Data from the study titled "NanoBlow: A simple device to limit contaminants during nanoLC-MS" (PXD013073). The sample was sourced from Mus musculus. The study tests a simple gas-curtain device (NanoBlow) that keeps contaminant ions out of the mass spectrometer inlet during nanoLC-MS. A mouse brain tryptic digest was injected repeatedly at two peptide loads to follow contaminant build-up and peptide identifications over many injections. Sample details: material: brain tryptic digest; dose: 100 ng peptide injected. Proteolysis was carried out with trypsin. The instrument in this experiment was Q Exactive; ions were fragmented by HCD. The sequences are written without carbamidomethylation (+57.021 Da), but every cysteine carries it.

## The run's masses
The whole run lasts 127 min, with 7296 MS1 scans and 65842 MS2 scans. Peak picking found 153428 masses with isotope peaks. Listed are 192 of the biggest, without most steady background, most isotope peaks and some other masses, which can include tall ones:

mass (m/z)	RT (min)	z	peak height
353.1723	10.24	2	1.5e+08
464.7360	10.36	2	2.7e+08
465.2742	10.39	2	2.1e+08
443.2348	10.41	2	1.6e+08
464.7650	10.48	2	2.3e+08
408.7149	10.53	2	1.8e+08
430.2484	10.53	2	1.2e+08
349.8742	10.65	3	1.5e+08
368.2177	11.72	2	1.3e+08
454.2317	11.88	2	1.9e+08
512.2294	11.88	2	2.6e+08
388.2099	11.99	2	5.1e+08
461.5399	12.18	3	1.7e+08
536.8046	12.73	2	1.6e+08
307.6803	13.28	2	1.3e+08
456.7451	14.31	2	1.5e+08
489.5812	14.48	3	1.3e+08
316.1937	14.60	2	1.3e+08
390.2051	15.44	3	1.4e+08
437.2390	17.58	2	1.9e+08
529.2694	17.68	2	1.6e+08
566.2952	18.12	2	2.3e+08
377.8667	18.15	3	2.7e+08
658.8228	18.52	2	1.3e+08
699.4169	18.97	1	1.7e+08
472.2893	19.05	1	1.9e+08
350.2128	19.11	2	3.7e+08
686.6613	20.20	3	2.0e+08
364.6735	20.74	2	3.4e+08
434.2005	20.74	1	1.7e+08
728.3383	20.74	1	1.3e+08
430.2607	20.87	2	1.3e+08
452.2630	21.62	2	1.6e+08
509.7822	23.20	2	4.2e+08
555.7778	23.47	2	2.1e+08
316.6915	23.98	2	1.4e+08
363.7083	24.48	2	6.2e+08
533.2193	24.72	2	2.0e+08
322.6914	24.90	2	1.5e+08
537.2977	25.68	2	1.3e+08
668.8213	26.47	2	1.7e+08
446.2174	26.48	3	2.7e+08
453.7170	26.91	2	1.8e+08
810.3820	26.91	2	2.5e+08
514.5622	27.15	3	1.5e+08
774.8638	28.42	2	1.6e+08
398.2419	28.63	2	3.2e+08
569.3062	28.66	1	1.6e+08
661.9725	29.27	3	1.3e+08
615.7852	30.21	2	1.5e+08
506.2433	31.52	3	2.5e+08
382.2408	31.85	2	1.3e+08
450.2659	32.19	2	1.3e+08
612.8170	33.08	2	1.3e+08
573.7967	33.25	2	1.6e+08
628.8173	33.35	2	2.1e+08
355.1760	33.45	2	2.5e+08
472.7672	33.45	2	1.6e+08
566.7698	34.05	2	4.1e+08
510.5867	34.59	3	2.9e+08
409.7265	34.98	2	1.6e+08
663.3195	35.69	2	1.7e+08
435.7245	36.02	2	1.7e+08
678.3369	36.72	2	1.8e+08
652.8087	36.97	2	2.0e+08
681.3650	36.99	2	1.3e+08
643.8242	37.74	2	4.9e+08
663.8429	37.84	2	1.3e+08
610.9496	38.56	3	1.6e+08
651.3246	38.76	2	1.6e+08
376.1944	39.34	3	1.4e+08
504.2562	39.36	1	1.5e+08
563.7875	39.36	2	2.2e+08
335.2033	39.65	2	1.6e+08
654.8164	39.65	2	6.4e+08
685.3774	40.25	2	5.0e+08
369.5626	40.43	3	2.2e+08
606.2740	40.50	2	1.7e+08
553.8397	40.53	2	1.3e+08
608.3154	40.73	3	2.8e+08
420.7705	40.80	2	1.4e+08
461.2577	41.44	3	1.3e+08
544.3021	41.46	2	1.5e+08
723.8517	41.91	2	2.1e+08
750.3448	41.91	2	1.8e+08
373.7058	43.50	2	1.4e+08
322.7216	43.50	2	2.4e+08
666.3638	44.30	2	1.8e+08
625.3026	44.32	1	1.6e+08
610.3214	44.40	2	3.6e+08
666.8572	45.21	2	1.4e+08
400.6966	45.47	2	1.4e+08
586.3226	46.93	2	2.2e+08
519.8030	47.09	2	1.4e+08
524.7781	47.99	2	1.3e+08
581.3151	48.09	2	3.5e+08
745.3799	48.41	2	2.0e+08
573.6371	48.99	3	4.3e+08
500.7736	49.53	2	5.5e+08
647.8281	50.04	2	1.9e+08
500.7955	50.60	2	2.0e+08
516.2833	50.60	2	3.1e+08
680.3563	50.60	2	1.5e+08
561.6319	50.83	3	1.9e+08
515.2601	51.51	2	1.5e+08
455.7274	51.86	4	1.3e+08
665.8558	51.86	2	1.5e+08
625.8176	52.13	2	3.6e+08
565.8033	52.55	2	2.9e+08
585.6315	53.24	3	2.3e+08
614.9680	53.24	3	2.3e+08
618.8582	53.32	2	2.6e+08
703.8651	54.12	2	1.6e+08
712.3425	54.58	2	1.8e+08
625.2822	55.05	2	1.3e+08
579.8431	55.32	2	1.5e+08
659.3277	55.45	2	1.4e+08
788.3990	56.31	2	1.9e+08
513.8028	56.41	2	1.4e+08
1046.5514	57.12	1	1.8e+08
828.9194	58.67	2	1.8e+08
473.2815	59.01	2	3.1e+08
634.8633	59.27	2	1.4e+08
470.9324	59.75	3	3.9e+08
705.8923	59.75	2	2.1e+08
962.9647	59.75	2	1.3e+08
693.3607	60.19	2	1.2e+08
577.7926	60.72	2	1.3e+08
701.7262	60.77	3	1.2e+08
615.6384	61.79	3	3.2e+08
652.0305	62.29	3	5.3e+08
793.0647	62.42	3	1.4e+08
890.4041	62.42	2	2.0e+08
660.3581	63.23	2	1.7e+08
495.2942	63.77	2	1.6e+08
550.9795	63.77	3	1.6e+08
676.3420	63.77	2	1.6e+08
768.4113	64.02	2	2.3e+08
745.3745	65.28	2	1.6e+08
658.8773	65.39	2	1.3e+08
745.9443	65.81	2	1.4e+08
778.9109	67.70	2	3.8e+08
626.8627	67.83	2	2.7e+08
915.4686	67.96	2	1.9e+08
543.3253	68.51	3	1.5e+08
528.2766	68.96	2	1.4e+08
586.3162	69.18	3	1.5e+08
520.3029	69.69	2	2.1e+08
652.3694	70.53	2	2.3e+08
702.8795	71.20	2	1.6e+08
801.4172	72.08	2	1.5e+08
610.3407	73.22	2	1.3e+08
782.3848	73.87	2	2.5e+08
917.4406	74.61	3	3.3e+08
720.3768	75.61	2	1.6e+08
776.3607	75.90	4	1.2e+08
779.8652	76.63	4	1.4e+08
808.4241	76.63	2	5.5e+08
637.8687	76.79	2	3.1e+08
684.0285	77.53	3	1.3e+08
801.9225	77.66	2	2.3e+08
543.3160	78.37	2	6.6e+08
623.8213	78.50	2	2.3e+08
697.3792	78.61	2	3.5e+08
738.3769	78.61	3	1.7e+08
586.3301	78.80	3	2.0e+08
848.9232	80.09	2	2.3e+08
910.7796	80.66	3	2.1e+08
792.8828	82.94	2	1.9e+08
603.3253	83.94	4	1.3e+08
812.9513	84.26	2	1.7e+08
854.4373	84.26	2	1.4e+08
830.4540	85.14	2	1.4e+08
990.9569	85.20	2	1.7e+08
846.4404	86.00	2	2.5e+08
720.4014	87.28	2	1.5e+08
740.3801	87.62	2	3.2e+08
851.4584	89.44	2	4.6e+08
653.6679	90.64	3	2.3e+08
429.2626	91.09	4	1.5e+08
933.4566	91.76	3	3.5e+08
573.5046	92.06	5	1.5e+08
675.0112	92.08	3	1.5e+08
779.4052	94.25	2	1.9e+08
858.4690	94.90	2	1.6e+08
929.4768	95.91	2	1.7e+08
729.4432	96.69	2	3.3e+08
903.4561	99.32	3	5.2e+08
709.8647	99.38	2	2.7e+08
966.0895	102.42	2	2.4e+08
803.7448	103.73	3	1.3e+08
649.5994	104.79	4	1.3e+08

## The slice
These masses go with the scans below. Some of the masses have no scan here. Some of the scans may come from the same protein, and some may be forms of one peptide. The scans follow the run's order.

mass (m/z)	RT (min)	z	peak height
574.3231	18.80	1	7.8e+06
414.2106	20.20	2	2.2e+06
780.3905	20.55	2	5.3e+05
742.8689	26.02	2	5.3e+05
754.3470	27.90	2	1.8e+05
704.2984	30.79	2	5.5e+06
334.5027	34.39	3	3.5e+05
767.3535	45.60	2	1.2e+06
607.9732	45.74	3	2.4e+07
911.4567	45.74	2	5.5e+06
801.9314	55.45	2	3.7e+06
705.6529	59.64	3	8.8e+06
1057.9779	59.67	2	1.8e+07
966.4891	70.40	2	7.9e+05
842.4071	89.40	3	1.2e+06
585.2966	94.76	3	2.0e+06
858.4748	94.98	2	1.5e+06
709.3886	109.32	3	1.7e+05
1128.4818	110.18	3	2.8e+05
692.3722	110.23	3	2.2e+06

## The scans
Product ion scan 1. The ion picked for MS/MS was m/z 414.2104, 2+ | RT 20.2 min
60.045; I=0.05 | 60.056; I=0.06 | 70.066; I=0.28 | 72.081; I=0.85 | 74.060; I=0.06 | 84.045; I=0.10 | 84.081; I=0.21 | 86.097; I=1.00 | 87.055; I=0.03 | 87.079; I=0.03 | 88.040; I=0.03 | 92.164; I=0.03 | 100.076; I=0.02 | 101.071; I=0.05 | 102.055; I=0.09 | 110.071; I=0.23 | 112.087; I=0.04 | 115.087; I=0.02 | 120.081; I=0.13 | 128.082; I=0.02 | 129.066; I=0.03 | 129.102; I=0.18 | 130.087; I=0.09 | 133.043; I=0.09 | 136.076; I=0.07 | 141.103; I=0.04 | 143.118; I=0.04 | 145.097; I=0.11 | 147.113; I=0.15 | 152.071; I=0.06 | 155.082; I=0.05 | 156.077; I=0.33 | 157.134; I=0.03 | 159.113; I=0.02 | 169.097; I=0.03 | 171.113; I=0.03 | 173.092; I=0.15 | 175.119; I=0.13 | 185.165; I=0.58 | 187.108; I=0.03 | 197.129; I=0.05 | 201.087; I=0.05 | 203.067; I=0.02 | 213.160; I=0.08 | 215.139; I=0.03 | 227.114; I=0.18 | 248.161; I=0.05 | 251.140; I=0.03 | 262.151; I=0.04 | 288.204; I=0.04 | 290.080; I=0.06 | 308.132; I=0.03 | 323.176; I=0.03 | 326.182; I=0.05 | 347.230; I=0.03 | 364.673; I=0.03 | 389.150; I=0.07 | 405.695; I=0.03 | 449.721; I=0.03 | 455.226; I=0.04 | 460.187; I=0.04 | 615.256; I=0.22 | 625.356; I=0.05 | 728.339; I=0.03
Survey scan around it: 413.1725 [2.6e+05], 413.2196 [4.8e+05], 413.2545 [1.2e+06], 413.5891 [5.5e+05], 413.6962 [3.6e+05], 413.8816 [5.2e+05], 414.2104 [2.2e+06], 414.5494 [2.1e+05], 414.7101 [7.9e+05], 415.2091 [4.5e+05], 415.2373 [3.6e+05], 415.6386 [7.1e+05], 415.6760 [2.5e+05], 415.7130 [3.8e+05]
Identified fragments: 72.081: immonium V; 84.045: immonium E-H2O; 86.097: immonium L/I; 102.055: immonium E; 110.071: immonium H; 133.043: immonium C(cam); 143.118: int(VA-CO); 156.077: y1; 171.113: int(VA); 185.165: a2; 213.160: b2; 227.114: y2; 290.080: int(CE); 308.132: y5 2+; 326.182: y3; 364.673: y6 2+; 389.150: int(CEV); 405.695: parent-NH3 2+; 455.226: y4; 460.187: int(CEVA); 615.256: y5; 728.339: y6
Leading candidate: VICEVAH
ID confidence: secure
From: Tyrosine-protein phosphatase non-receptor type substrate 1 (Sirpa, P97797)

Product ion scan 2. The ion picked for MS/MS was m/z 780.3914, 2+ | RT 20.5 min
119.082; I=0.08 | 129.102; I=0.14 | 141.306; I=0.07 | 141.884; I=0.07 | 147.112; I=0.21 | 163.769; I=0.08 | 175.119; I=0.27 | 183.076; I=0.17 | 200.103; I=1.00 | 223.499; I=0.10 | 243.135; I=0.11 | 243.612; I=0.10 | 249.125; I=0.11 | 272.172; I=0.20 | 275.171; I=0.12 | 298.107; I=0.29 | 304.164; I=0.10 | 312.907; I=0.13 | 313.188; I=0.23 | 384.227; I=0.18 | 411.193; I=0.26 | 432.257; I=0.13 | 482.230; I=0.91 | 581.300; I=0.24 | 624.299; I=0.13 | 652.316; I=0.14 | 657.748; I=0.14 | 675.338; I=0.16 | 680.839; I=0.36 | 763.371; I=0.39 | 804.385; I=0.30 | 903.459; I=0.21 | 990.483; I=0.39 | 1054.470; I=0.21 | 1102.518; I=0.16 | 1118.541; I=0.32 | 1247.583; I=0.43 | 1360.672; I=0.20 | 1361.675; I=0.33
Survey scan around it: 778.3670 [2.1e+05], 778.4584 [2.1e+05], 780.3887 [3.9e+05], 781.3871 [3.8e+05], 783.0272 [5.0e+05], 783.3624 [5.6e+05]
Identified fragments: 175.119: y1; 183.076: b2-NH3; 200.103: b2; 243.135: int(LE); 304.164: y2; 313.188: b3; 432.257: y3; 624.299: y10 2+; 675.338: y5; 680.839: y11 2+; 804.385: y6; 903.459: y7; 990.483: y8; 1118.541: y9; 1247.583: y10; 1360.672: y11
Leading candidate: AQLEQSVEENKER
ID confidence: secure
From: Neurabin-2 (Ppp1r9b, Q6R891)

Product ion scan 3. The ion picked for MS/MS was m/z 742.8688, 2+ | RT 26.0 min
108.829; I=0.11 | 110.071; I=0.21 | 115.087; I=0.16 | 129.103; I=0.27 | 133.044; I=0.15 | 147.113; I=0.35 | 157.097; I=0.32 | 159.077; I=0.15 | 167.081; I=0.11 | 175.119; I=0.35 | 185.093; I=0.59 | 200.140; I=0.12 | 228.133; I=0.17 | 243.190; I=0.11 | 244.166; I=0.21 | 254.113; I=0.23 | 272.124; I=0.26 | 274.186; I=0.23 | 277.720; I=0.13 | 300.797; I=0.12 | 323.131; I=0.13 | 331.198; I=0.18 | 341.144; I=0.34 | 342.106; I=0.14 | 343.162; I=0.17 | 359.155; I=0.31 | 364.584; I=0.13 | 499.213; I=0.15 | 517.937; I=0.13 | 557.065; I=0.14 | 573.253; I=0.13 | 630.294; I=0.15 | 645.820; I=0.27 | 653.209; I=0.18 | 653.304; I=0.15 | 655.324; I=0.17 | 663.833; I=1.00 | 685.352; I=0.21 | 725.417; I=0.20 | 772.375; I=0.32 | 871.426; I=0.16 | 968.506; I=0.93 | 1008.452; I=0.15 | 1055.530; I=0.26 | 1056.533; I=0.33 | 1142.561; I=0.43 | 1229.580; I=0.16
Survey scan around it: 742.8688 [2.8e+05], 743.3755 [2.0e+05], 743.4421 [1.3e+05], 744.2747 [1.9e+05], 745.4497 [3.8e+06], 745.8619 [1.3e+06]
Identified fragments: 129.103: y1-H2O; 147.113: y1; 157.097: int(PS-CO); 159.077: b2; 167.081: int(PS-H2O); 185.093: int(PS); 228.133: a3; 244.166: y2; 254.113: int(PSS-H2O); 272.124: int(PSS); 331.198: y3; 343.162: b4; 359.155: int(PSSS); 499.213: b6-H2O; 655.324: y13-NH3 2+; 663.833: y13 2+; 685.352: y6; 968.506: y9; 1055.530: y10; 1056.533: y10 M+1; 1142.561: y11
Leading candidate: GTPSSSPVSPQESPK
ID confidence: secure
From: Sorbin and SH3 domain-containing protein 1 (Sorbs1, Q62417)

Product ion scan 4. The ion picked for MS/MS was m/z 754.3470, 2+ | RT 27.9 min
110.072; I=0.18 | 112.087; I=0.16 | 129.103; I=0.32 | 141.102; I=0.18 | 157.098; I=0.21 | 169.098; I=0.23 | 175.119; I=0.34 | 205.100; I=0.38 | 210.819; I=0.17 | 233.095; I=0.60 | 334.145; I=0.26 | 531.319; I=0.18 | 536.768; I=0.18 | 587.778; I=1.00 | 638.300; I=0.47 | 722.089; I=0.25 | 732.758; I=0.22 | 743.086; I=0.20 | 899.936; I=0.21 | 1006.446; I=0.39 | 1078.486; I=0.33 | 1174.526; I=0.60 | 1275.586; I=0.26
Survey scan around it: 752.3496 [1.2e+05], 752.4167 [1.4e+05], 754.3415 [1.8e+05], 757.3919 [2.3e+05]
Identified fragments: 112.087: immonium R-NH3; 141.102: int(PA-CO); 169.098: int(PA); 175.119: y1; 205.100: a2; 233.095: b2; 334.145: b3; 587.778: y14 2+; 638.300: y15 2+; 1006.446: y12; 1174.526: y14; 1275.586: y15
Leading candidate: TMTPAGGSGGGLSDSGR
ID confidence: probable
From: Leucine zipper putative tumor suppressor 3 (Lzts3, A2AHG0)

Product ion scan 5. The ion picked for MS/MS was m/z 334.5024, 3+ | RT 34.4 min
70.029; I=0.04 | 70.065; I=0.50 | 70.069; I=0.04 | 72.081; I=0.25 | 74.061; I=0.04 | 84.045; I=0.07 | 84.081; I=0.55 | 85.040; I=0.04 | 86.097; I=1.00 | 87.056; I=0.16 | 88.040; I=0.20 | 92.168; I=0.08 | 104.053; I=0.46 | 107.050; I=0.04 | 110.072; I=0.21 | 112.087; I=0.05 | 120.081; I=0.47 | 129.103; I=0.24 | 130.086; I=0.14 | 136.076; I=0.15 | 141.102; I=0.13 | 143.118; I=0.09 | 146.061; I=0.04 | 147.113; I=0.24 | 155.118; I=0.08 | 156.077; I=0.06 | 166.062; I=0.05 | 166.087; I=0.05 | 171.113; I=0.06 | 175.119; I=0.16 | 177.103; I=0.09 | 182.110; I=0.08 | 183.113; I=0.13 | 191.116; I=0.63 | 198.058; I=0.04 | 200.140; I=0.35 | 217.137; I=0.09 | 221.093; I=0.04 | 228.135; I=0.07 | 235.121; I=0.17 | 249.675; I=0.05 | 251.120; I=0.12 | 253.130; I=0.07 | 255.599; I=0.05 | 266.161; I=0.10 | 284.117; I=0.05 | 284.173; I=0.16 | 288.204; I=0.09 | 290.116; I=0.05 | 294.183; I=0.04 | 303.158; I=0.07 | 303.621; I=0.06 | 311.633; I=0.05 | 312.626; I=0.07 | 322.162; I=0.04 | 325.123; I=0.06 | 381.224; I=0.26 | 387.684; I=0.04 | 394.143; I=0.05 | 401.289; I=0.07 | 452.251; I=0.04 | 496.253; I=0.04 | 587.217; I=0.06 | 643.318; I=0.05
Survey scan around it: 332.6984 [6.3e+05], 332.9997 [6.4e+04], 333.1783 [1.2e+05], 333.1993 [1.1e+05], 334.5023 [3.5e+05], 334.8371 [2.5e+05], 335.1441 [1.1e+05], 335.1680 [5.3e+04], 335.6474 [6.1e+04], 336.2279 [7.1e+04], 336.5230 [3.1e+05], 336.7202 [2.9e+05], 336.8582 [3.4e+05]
Identified fragments: 70.065: immonium P; 74.061: y1 2+; 84.081: immonium K-NH3; 86.097: immonium L/I; 87.056: a1; 88.040: immonium D; 104.053: immonium M; 110.072: immonium H; 120.081: immonium F; 129.103: y1-H2O; 130.086: y1-NH3; 147.113: y1; 191.116: y3 2+; 200.140: a2; 228.135: b2; 235.121: int(PH); 266.161: y2-H2O; 284.173: y2; 322.162: y5 2+; 381.224: y3; 387.684: y6 2+; 394.143: int(MFD); 496.253: y4; 643.318: y5
Leading candidate: NIMFDPHK
ID confidence: secure
From: Oxidation resistance protein 1 (Oxr1, Q4KMM3) (or a close relative)

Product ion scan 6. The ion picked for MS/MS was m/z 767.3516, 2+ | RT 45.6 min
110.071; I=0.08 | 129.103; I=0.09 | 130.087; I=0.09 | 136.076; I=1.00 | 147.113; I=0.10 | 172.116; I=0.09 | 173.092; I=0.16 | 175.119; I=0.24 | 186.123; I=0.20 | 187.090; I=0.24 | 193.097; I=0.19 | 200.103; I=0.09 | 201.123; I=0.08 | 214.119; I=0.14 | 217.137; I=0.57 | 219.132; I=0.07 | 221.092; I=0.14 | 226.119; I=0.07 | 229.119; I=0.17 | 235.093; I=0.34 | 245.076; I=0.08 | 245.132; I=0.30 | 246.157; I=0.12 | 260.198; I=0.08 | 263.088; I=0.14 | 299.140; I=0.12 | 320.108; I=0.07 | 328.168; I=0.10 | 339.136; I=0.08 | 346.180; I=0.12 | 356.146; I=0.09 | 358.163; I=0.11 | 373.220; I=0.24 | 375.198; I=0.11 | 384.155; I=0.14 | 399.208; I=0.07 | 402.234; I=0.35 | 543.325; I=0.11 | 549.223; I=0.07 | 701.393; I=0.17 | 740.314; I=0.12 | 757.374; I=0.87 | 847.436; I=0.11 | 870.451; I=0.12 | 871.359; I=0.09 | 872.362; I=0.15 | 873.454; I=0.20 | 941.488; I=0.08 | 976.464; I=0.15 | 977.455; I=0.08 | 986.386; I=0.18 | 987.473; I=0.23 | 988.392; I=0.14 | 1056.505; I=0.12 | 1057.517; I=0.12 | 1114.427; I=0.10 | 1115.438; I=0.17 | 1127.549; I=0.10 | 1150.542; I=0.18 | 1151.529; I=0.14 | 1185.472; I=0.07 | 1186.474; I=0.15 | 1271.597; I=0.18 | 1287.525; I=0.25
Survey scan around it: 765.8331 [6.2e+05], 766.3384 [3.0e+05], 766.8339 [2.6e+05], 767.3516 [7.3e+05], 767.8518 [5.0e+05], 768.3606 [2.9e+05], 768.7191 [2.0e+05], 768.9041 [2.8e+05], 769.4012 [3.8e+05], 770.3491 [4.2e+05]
Identified fragments: 136.076: immonium Y; 175.119: y1; 193.097: a2; 221.092: b2; 373.220: y3; 384.155: b3; 543.325: y5; 701.393: y7; 1150.542: y11
Leading candidate: GYYYNGDSAGLPTR
ID confidence: secure
From: Ubiquitin-like modifier-activating enzyme ATG7 (Atg7, Q9D906)
Likely interfering peptide: MLTAQDMSYDEAR, charge 2, m/z 765.83; its peaks: 245.132: b2; 246.157: y2; 346.180: b3; 375.198: y3; 871.359: y7; 986.386: y8

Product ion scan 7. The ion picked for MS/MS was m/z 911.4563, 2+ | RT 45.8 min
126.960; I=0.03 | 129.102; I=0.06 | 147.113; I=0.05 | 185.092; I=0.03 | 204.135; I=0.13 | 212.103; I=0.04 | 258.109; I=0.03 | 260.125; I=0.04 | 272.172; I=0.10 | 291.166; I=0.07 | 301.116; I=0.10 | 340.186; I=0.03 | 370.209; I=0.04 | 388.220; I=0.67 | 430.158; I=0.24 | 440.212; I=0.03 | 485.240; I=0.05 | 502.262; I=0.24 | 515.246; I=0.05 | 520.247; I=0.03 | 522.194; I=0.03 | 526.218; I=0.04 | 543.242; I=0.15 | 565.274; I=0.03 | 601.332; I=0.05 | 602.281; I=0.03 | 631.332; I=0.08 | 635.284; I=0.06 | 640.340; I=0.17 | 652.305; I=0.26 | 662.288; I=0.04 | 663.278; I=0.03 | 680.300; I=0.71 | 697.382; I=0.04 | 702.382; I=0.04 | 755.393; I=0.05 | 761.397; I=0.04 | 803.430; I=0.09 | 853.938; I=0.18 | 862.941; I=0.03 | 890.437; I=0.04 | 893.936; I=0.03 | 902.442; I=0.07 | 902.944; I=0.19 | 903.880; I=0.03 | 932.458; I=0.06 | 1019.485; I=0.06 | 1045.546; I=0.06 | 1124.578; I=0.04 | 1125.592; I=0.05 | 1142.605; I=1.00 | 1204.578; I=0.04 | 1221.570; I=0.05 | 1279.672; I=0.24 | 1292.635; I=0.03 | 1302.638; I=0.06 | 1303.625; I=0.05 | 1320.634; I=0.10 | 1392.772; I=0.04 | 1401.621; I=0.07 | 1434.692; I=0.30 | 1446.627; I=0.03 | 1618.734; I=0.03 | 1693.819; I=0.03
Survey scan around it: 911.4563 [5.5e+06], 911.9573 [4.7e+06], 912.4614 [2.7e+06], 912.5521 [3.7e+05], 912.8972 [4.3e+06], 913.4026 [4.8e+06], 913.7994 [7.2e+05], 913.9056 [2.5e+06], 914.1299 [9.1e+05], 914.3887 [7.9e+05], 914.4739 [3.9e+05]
Identified fragments: 129.102: y1-H2O; 147.113: y1; 185.092: int(PS); 204.135: y2; 212.103: int(NP); 258.109: int(QE); 291.166: y3; 301.116: b3; 340.186: int(PLE); 370.209: y4-H2O; 388.220: y4; 430.158: b4; 485.240: y5-NH3; 502.262: y5; 515.246: a5; 526.218: b5-NH3; 543.242: b5; 601.332: y6; 602.281: b11-H2O 2+; 631.332: y12-H2O 2+; 640.340: y12 2+; 652.305: b12-NH3 2+; 662.288: b6-H2O; 663.278: b6-NH3; 680.300: b6; 702.382: y7; 761.397: y14 2+; 803.430: y8; 853.938: y16 2+; 890.437: b8; 902.442: parent-H2O 2+; 902.944: parent-NH3 2+; 932.458: y9; 1019.485: b9; 1045.546: y10; 1124.578: y11-H2O; 1125.592: y11-NH3; 1142.605: y11; 1221.570: b11; 1279.672: y12; 1302.638: b12-H2O; 1303.625: b12-NH3; 1320.634: b12; 1392.772: y13; 1434.692: b13
Leading candidate: DGQELHPLETTVNPSGK
ID confidence: secure
From: Tyrosine-protein phosphatase non-receptor type substrate 1 (Sirpa, P97797)

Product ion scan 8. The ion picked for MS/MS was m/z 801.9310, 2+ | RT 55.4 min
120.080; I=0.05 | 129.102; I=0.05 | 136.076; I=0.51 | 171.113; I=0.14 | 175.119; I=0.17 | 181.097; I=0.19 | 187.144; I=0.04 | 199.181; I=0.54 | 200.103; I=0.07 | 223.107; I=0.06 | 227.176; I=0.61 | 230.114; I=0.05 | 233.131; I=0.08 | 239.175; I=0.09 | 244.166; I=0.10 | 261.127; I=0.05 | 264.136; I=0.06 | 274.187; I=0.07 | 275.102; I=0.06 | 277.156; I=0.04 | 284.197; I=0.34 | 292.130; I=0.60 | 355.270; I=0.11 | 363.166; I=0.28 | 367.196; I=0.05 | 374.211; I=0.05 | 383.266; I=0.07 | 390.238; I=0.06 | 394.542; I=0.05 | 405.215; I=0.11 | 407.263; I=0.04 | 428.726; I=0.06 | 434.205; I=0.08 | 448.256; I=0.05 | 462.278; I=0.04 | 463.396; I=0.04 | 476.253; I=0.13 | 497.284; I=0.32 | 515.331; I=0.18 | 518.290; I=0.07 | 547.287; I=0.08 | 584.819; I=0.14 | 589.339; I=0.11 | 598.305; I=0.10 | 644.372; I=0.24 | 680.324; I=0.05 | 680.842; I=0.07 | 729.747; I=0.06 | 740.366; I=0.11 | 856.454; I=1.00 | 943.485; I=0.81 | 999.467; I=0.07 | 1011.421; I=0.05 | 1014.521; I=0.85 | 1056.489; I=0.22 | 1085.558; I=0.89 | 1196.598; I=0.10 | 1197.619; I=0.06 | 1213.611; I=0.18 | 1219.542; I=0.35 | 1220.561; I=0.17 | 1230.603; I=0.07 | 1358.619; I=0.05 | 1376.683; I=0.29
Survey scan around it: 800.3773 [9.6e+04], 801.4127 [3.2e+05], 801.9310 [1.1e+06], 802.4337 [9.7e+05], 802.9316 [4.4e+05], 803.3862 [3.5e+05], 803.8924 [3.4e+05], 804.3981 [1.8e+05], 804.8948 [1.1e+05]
Identified fragments: 136.076: immonium Y; 175.119: y1; 199.181: a2; 200.103: int(QA); 227.176: b2; 230.114: int(AAS); 264.136: int(YQ-CO); 274.187: y2; 277.156: int(IY); 292.130: int(YQ); 363.166: int(YQA); 390.238: b3; 405.215: int(IYQ); 428.726: y8 2+; 434.205: int(YQAA); 476.253: int(IYQA); 515.331: y5; 589.339: b5; 598.305: y12-H2O 2+; 644.372: y6; 680.324: y13-NH3 2+; 856.454: y8; 943.485: y9; 1014.521: y10; 1085.558: y11; 1196.598: y12-NH3; 1213.611: y12; 1376.683: y13
Leading candidate: IIYQAASPDEGALVR
ID confidence: secure
From: Phospholipid-transporting ATPase IA (Atp8a1, P70704)
Likely interfering peptide: VALVYGQMNEPPGAR, charge 2, m/z 801.41; its peaks: 171.113: b2; 284.197: b3; 383.266: b4; 497.284: y5; 740.366: y7; 999.467: y9; 1056.489: y10

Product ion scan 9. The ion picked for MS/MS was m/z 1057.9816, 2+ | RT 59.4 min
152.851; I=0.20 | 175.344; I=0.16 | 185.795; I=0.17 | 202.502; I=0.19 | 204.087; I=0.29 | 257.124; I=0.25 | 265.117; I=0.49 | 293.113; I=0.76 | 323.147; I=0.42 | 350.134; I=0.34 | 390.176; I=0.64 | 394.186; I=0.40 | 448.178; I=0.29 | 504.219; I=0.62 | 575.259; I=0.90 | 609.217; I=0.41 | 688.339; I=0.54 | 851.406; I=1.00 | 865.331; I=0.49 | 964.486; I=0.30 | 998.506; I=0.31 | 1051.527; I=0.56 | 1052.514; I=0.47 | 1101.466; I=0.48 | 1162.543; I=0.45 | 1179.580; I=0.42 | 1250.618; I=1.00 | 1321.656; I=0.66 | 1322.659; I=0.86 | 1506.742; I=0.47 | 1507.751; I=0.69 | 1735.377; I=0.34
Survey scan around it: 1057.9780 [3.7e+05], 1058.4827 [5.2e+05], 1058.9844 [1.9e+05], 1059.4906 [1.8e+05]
Identified fragments: 257.124: int(GGAA); 265.117: a2; 293.113: b2; 323.147: int(ANH); 350.134: b3; 390.176: y3; 394.186: int(ANHA); 504.219: y4; 575.259: y5; 609.217: b6; 688.339: y6; 851.406: y7; 865.331: b10; 964.486: y8; 1051.527: y9; 1162.543: y10-NH3; 1179.580: y10; 1250.618: y11; 1321.656: y12; 1322.659: y12 M+1; 1506.742: y15; 1507.751: y15 M+1
Leading candidate: YEGSGDGGAAAQSLYIANHAY
ID confidence: secure
From: Fructose-bisphosphate aldolase C (Aldoc, P05063)

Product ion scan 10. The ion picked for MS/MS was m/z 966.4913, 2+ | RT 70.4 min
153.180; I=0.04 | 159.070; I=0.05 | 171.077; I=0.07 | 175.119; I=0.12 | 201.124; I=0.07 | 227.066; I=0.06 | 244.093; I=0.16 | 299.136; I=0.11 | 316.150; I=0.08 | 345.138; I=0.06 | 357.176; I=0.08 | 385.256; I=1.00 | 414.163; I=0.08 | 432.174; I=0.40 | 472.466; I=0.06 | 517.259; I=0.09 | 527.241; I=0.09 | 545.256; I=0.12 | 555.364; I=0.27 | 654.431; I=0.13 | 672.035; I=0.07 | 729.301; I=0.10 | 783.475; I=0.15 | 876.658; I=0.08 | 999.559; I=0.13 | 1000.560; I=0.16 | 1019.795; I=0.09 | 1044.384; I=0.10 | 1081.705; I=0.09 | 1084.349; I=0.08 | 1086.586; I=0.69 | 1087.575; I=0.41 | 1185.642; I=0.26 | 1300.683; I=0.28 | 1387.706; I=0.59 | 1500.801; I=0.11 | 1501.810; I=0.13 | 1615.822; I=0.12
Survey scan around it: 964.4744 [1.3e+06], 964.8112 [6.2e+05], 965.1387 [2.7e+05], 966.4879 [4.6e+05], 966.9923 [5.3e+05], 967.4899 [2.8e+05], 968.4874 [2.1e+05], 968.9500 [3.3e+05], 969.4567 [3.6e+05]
Identified fragments: 171.077: b2-H2O; 175.119: y1; 201.124: int(LS); 244.093: int(QD); 299.136: b3-H2O; 316.150: int(DLS); 357.176: int(QDL); 385.256: y3; 414.163: b4-H2O; 432.174: b4; 517.259: a5; 527.241: b5-H2O; 545.256: b5; 555.364: y5; 654.431: y6; 729.301: b7-H2O; 783.475: y7; 999.559: y9; 1000.560: y9 M+1; 1086.586: y10; 1185.642: y11; 1300.683: y12; 1387.706: y13; 1500.801: y14; 1501.810: y14 M+1; 1615.822: y15
Leading candidate: STQDLSDVSTDEVGIPLR
ID confidence: secure
From: a variant or close relative of Sorbin and SH3 domain-containing protein 1 (Sorbs1, Q62417)

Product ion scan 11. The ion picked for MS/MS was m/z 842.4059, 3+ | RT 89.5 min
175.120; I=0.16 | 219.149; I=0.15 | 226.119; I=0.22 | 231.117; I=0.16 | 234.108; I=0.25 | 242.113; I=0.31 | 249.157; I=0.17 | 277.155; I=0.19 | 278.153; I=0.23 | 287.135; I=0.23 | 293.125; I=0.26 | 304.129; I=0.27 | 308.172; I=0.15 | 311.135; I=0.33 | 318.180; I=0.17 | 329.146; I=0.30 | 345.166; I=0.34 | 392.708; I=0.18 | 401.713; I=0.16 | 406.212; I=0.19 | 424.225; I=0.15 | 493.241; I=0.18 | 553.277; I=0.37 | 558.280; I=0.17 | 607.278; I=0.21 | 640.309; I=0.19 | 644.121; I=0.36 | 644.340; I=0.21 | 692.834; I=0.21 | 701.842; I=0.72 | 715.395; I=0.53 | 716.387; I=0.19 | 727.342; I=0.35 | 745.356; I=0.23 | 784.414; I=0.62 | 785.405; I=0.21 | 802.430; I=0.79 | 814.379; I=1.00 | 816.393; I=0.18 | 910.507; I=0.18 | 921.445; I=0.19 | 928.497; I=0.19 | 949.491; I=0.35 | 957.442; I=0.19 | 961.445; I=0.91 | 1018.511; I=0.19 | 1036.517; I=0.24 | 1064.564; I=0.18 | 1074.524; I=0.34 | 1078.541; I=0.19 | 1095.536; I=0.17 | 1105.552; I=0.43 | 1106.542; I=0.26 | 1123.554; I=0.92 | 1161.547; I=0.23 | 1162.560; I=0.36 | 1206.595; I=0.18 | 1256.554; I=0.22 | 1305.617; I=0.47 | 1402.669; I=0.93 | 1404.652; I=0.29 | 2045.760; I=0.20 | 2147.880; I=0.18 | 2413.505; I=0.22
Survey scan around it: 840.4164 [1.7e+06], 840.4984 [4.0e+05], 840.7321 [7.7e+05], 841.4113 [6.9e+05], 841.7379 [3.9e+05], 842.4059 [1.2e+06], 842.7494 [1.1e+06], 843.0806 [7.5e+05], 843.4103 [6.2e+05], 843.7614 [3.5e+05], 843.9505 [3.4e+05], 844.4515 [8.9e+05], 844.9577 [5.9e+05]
Identified fragments: 226.119: int(PQ); 242.113: int(SPG); 278.153: y2; 329.146: int(SSPG); 345.166: b3-H2O; 392.708: b8-H2O 2+; 401.713: b8 2+; 406.212: y4; 493.241: y5; 553.277: b11-H2O 2+; 640.309: y6; 644.340: b6; 692.834: y14-H2O 2+; 701.842: y14 2+; 715.395: b7; 727.342: y7; 745.356: y15 2+; 784.414: b8-H2O; 785.405: b8-NH3; 802.430: b8; 814.379: y8; 949.491: b9; 961.445: y9; 1018.511: b10-H2O; 1036.517: b10; 1074.524: y10; 1105.552: b11-H2O; 1106.542: b11-NH3; 1123.554: b11; 1161.547: y11; 1305.617: y13; 1402.669: y14
Leading candidate: HPQPLAASFSSPGSSLFSSFSGAMK
ID confidence: secure
From: Synapsin-3 (Syn3, Q8JZP2)

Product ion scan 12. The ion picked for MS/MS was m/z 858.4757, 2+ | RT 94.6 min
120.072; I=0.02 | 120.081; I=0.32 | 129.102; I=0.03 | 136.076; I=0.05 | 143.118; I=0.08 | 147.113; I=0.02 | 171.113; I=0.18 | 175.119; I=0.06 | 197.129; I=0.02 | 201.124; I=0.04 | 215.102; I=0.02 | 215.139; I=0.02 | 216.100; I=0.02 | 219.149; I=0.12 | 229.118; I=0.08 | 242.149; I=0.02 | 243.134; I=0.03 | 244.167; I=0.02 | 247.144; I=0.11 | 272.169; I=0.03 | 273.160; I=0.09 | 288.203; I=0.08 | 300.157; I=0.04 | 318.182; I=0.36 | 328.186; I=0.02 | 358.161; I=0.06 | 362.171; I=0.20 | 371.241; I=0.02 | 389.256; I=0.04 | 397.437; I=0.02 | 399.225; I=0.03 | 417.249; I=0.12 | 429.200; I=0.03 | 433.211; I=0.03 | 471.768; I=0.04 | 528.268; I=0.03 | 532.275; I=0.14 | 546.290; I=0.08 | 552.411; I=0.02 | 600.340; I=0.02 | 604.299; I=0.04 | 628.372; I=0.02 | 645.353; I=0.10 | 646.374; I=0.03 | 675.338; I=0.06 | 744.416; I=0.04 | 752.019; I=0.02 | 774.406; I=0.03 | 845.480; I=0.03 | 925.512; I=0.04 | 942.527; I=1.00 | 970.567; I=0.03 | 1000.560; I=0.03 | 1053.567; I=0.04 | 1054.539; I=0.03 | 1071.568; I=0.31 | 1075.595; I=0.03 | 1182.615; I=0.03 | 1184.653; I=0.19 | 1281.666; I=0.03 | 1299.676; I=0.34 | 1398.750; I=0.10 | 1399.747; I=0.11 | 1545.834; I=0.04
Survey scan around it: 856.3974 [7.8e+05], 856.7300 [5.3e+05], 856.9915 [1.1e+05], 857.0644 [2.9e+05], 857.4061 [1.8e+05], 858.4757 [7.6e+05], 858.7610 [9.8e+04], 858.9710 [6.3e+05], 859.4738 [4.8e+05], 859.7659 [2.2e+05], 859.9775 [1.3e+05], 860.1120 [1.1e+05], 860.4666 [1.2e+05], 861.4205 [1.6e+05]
Identified fragments: 120.081: immonium F; 143.118: a2; 171.113: b2; 175.119: y1; 201.124: int(TV); 215.102: int(VD); 215.139: int(LE-CO); 219.149: int(VF-CO); 229.118: int(DL); 243.134: int(LE); 247.144: int(VF); 288.203: y2; 318.182: b3; 328.186: int(VDL); 358.161: int(DLE); 362.171: int(FVD); 389.256: a4; 417.249: b4; 471.768: y8 2+; 532.275: b5; 645.353: b6; 744.416: y6; 774.406: b7; 845.480: y7; 925.512: y8-NH3; 942.527: y8; 1053.567: b10-H2O; 1054.539: y9-NH3; 1071.568: b10; 1184.653: b11; 1281.666: b12-H2O; 1299.676: b12; 1398.750: y12; 1399.747: y12 M+1; 1545.834: y13
Leading candidate: AVFVDLEPTVIDEIR
ID confidence: secure
From: Tubulin alpha-4A chain (Tuba4a, P68368)

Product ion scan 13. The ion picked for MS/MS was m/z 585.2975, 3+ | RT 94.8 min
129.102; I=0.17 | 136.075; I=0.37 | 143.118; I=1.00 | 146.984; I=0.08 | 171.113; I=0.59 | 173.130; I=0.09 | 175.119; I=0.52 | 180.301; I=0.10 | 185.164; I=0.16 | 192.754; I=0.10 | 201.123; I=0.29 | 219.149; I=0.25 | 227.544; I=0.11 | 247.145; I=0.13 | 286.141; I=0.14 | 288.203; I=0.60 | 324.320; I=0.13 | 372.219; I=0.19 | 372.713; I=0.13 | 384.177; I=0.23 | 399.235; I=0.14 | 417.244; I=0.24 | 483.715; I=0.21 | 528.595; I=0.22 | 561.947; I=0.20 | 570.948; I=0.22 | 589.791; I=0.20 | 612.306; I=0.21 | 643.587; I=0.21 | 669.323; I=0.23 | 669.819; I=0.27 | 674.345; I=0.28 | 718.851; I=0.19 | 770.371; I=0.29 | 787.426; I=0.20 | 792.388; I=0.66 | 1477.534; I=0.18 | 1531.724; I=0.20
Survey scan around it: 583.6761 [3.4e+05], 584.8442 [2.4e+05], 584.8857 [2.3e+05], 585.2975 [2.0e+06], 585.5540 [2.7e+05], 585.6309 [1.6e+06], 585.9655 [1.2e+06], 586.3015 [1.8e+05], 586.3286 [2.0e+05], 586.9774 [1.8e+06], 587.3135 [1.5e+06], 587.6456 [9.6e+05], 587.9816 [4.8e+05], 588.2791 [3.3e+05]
Identified fragments: 143.118: a2; 171.113: b2; 173.130: int(TV-CO); 175.119: y1; 201.123: int(TV); 219.149: int(VF-CO); 247.145: int(VF); 288.203: y2; 372.713: y6 2+; 399.235: b4-H2O; 417.244: b4; 528.595: y13 3+; 669.323: y11 2+; 669.819: y11 2+ M+1; 718.851: y12 2+; 792.388: y13 2+
Leading candidate: AVFVDLEPTVIDEIR with a calcium ion in place of two protons (+37.947 Da) (unlocalised)
ID confidence: uncertain
From: Tubulin alpha-4A chain (Tuba4a, P68368), if the peptide is right

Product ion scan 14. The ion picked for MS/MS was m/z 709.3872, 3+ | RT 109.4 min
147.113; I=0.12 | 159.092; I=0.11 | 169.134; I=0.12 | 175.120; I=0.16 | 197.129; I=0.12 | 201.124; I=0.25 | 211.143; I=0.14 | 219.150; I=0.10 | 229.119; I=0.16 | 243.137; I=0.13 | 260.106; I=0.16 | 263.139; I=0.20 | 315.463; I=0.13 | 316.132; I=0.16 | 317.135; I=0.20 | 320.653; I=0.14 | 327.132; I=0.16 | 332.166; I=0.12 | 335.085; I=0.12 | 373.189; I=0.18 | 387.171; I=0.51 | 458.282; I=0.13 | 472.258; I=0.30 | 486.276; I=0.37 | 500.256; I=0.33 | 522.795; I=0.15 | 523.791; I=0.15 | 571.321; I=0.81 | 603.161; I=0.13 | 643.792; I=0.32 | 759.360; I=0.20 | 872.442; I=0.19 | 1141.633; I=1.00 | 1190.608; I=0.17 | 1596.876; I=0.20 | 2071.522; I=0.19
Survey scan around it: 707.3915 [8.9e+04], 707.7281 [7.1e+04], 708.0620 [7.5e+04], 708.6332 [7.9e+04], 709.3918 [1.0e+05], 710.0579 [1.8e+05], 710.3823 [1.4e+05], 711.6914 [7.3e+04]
Identified fragments: 147.113: y1; 260.106: int(GMA); 316.132: int(PAM(ox)); 332.166: int(M(ox)AI); 373.189: b4; 387.171: int(PAM(ox)A); 458.282: a5; 486.276: b5; 500.256: int(PAM(ox)AI); 522.795: y9 2+; 571.321: y10 2+; 872.442: b9; 1141.633: y10
Leading candidate: IGMAIPAM(ox)AIPPVIMNTLEK
ID confidence: probable
From: Sideroflexin-3 (Sfxn3, Q91V61)

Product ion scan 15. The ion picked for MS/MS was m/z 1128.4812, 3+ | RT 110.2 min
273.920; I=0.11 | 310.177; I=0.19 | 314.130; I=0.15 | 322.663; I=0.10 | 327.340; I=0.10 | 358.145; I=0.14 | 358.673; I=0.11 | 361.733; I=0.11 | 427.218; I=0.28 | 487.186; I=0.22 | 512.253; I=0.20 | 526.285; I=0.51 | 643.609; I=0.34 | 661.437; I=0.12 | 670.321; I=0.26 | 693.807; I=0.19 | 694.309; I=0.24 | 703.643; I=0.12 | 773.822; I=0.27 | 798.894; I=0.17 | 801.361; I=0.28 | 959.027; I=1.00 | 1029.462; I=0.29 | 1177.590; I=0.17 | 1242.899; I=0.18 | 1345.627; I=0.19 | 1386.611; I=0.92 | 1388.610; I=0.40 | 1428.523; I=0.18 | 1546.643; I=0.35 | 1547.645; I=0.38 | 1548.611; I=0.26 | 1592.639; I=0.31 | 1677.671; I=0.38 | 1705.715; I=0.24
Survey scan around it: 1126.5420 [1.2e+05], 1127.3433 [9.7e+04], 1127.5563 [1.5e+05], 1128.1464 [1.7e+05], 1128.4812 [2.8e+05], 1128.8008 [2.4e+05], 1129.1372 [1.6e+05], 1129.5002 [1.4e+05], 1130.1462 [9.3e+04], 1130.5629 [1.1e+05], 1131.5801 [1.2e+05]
Identified fragments: 310.177: y2; 314.130: b3; 427.218: b4; 487.186: int(PMEE); 512.253: y4; 526.285: b5; 670.321: y6; 693.807: y12 2+; 694.309: y12 2+ M+1; 773.822: y13 2+; 801.361: y7; 1029.462: y9; 1386.611: y12; 1546.643: y13; 1547.645: y13 M+1; 1592.639: b14; 1677.671: y14; 1705.715: b15
Leading candidate: TDPLVQENGCEEYGIMCPMEEVMSAAMYK as its M+1 isotope
ID confidence: favoured
Alternatives: TDPLVQEN(deam)GCEEYGIMCPMEEVMSAAMYK, outside chance
From: Oxidation resistance protein 1 (Oxr1, Q4KMM3)

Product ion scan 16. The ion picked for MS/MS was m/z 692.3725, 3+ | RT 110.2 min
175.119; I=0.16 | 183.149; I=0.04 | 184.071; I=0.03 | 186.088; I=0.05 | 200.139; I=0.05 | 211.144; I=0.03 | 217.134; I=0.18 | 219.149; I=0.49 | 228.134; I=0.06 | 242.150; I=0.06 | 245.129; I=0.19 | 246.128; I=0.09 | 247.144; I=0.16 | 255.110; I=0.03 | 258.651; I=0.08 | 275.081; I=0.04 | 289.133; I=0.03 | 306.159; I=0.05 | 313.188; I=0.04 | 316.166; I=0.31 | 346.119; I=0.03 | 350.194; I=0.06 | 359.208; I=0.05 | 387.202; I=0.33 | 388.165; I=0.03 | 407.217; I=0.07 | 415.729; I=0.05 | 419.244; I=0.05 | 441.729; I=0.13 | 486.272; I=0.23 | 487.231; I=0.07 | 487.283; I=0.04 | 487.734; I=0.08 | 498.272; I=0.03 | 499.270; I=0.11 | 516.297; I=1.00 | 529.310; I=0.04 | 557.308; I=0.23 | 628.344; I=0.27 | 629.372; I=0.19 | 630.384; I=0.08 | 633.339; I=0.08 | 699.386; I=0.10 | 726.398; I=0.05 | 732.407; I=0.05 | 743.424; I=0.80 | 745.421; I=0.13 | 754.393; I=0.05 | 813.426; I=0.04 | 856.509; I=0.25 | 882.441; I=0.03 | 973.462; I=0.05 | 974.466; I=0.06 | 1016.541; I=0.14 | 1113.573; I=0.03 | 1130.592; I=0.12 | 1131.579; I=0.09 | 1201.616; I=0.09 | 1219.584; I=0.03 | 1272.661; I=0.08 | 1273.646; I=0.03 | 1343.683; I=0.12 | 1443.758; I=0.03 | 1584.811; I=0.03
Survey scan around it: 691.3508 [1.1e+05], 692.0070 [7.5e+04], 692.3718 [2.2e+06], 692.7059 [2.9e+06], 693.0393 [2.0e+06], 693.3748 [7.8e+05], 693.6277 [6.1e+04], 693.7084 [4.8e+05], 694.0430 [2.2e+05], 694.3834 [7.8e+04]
Identified fragments: 175.119: y1; 183.149: int(IP-CO); 186.088: int(AN); 200.139: int(IN-CO); 211.144: int(IP); 217.134: int(PF-CO); 219.149: a2; 228.134: int(IN); 242.150: int(AAV); 245.129: int(PF); 247.144: b2; 258.651: y4 2+; 275.081: int(NC); 289.133: y2-NH3; 306.159: y2; 313.188: int(AAVA); 316.166: int(PFA); 346.119: int(ANC); 387.202: int(PFAA); 388.165: int(NCI); 419.244: y3; 486.272: int(PFAAV); 499.270: y4-NH3; 516.297: y4; 557.308: int(PFAAVA); 629.372: y5; 633.339: b6; 726.398: y6-NH3; 732.407: b7; 743.424: y6; 856.509: y7; 1016.541: y8; 1130.592: y9; 1201.616: y10; 1219.584: b12; 1272.661: y11; 1343.683: y12
Leading candidate: FVPFAAVAAANCINIPLMR
ID confidence: secure
From: Sideroflexin-3 (Sfxn3, Q91V61) (or a close relative)

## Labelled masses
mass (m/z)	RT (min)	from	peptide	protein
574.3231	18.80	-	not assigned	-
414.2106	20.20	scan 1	VICEVAH	Sirpa
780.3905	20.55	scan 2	AQLEQSVEENKER	Ppp1r9b
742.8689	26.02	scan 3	GTPSSSPVSPQESPK	Sorbs1
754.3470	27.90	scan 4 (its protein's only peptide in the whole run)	TMTPAGGSGGGLSDSGR	Lzts3 (rests on one peptide)
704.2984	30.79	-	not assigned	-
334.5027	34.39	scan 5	NIMFDPHK	Oxr1 (or a close relative)
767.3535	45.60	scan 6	GYYYNGDSAGLPTR	Atg7
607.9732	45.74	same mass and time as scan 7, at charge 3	DGQELHPLETTVNPSGK	Sirpa
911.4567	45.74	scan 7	DGQELHPLETTVNPSGK	Sirpa
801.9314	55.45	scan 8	IIYQAASPDEGALVR	Atp8a1
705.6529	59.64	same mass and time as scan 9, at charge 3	YEGSGDGGAAAQSLYIANHAY	Aldoc
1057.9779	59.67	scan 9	YEGSGDGGAAAQSLYIANHAY	Aldoc
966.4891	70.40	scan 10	STQDLSDVSTDEVGIPLR	a variant or close relative of Sorbs1
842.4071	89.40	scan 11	HPQPLAASFSSPGSSLFSSFSGAMK	Syn3
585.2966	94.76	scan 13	AVFVDLEPTVIDEIR plus a calcium ion in place of two protons (+37.947 Da), site not determined (only a guess)	Tuba4a, if the peptide is right
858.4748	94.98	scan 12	AVFVDLEPTVIDEIR	Tuba4a
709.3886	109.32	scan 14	IGMAIPAM(ox)AIPPVIMNTLEK	Sfxn3
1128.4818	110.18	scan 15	TDPLVQENGCEEYGIMCPMEEVMSAAMYK as its M+1 isotope (uncertain)	Oxr1
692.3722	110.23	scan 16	FVPFAAVAAANCINIPLMR	Sfxn3 (or a close relative)

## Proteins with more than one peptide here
- Scans 1 and 7: 2 peptides of Tyrosine-protein phosphatase non-receptor type substrate 1 (Sirpa, P97797). These scans cover residues 188-204 and 227-233 of its 513 residues.
- Scans 3 and 10: 2 peptides of Sorbin and SH3 domain-containing protein 1 (Sorbs1, Q62417) or of its close relatives.
- Scans 5 and 15: 2 peptides of Oxidation resistance protein 1 (Oxr1, Q4KMM3). These scans cover residues 239-275 of its 866 residues. 1 of the peptides could also come from a close relative.
- Scans 14 and 16: 2 peptides of Sideroflexin-3 (Sfxn3, Q91V61). These scans cover residues 178-196 and 233-252 of its 321 residues. 1 of the peptides could also come from a close relative.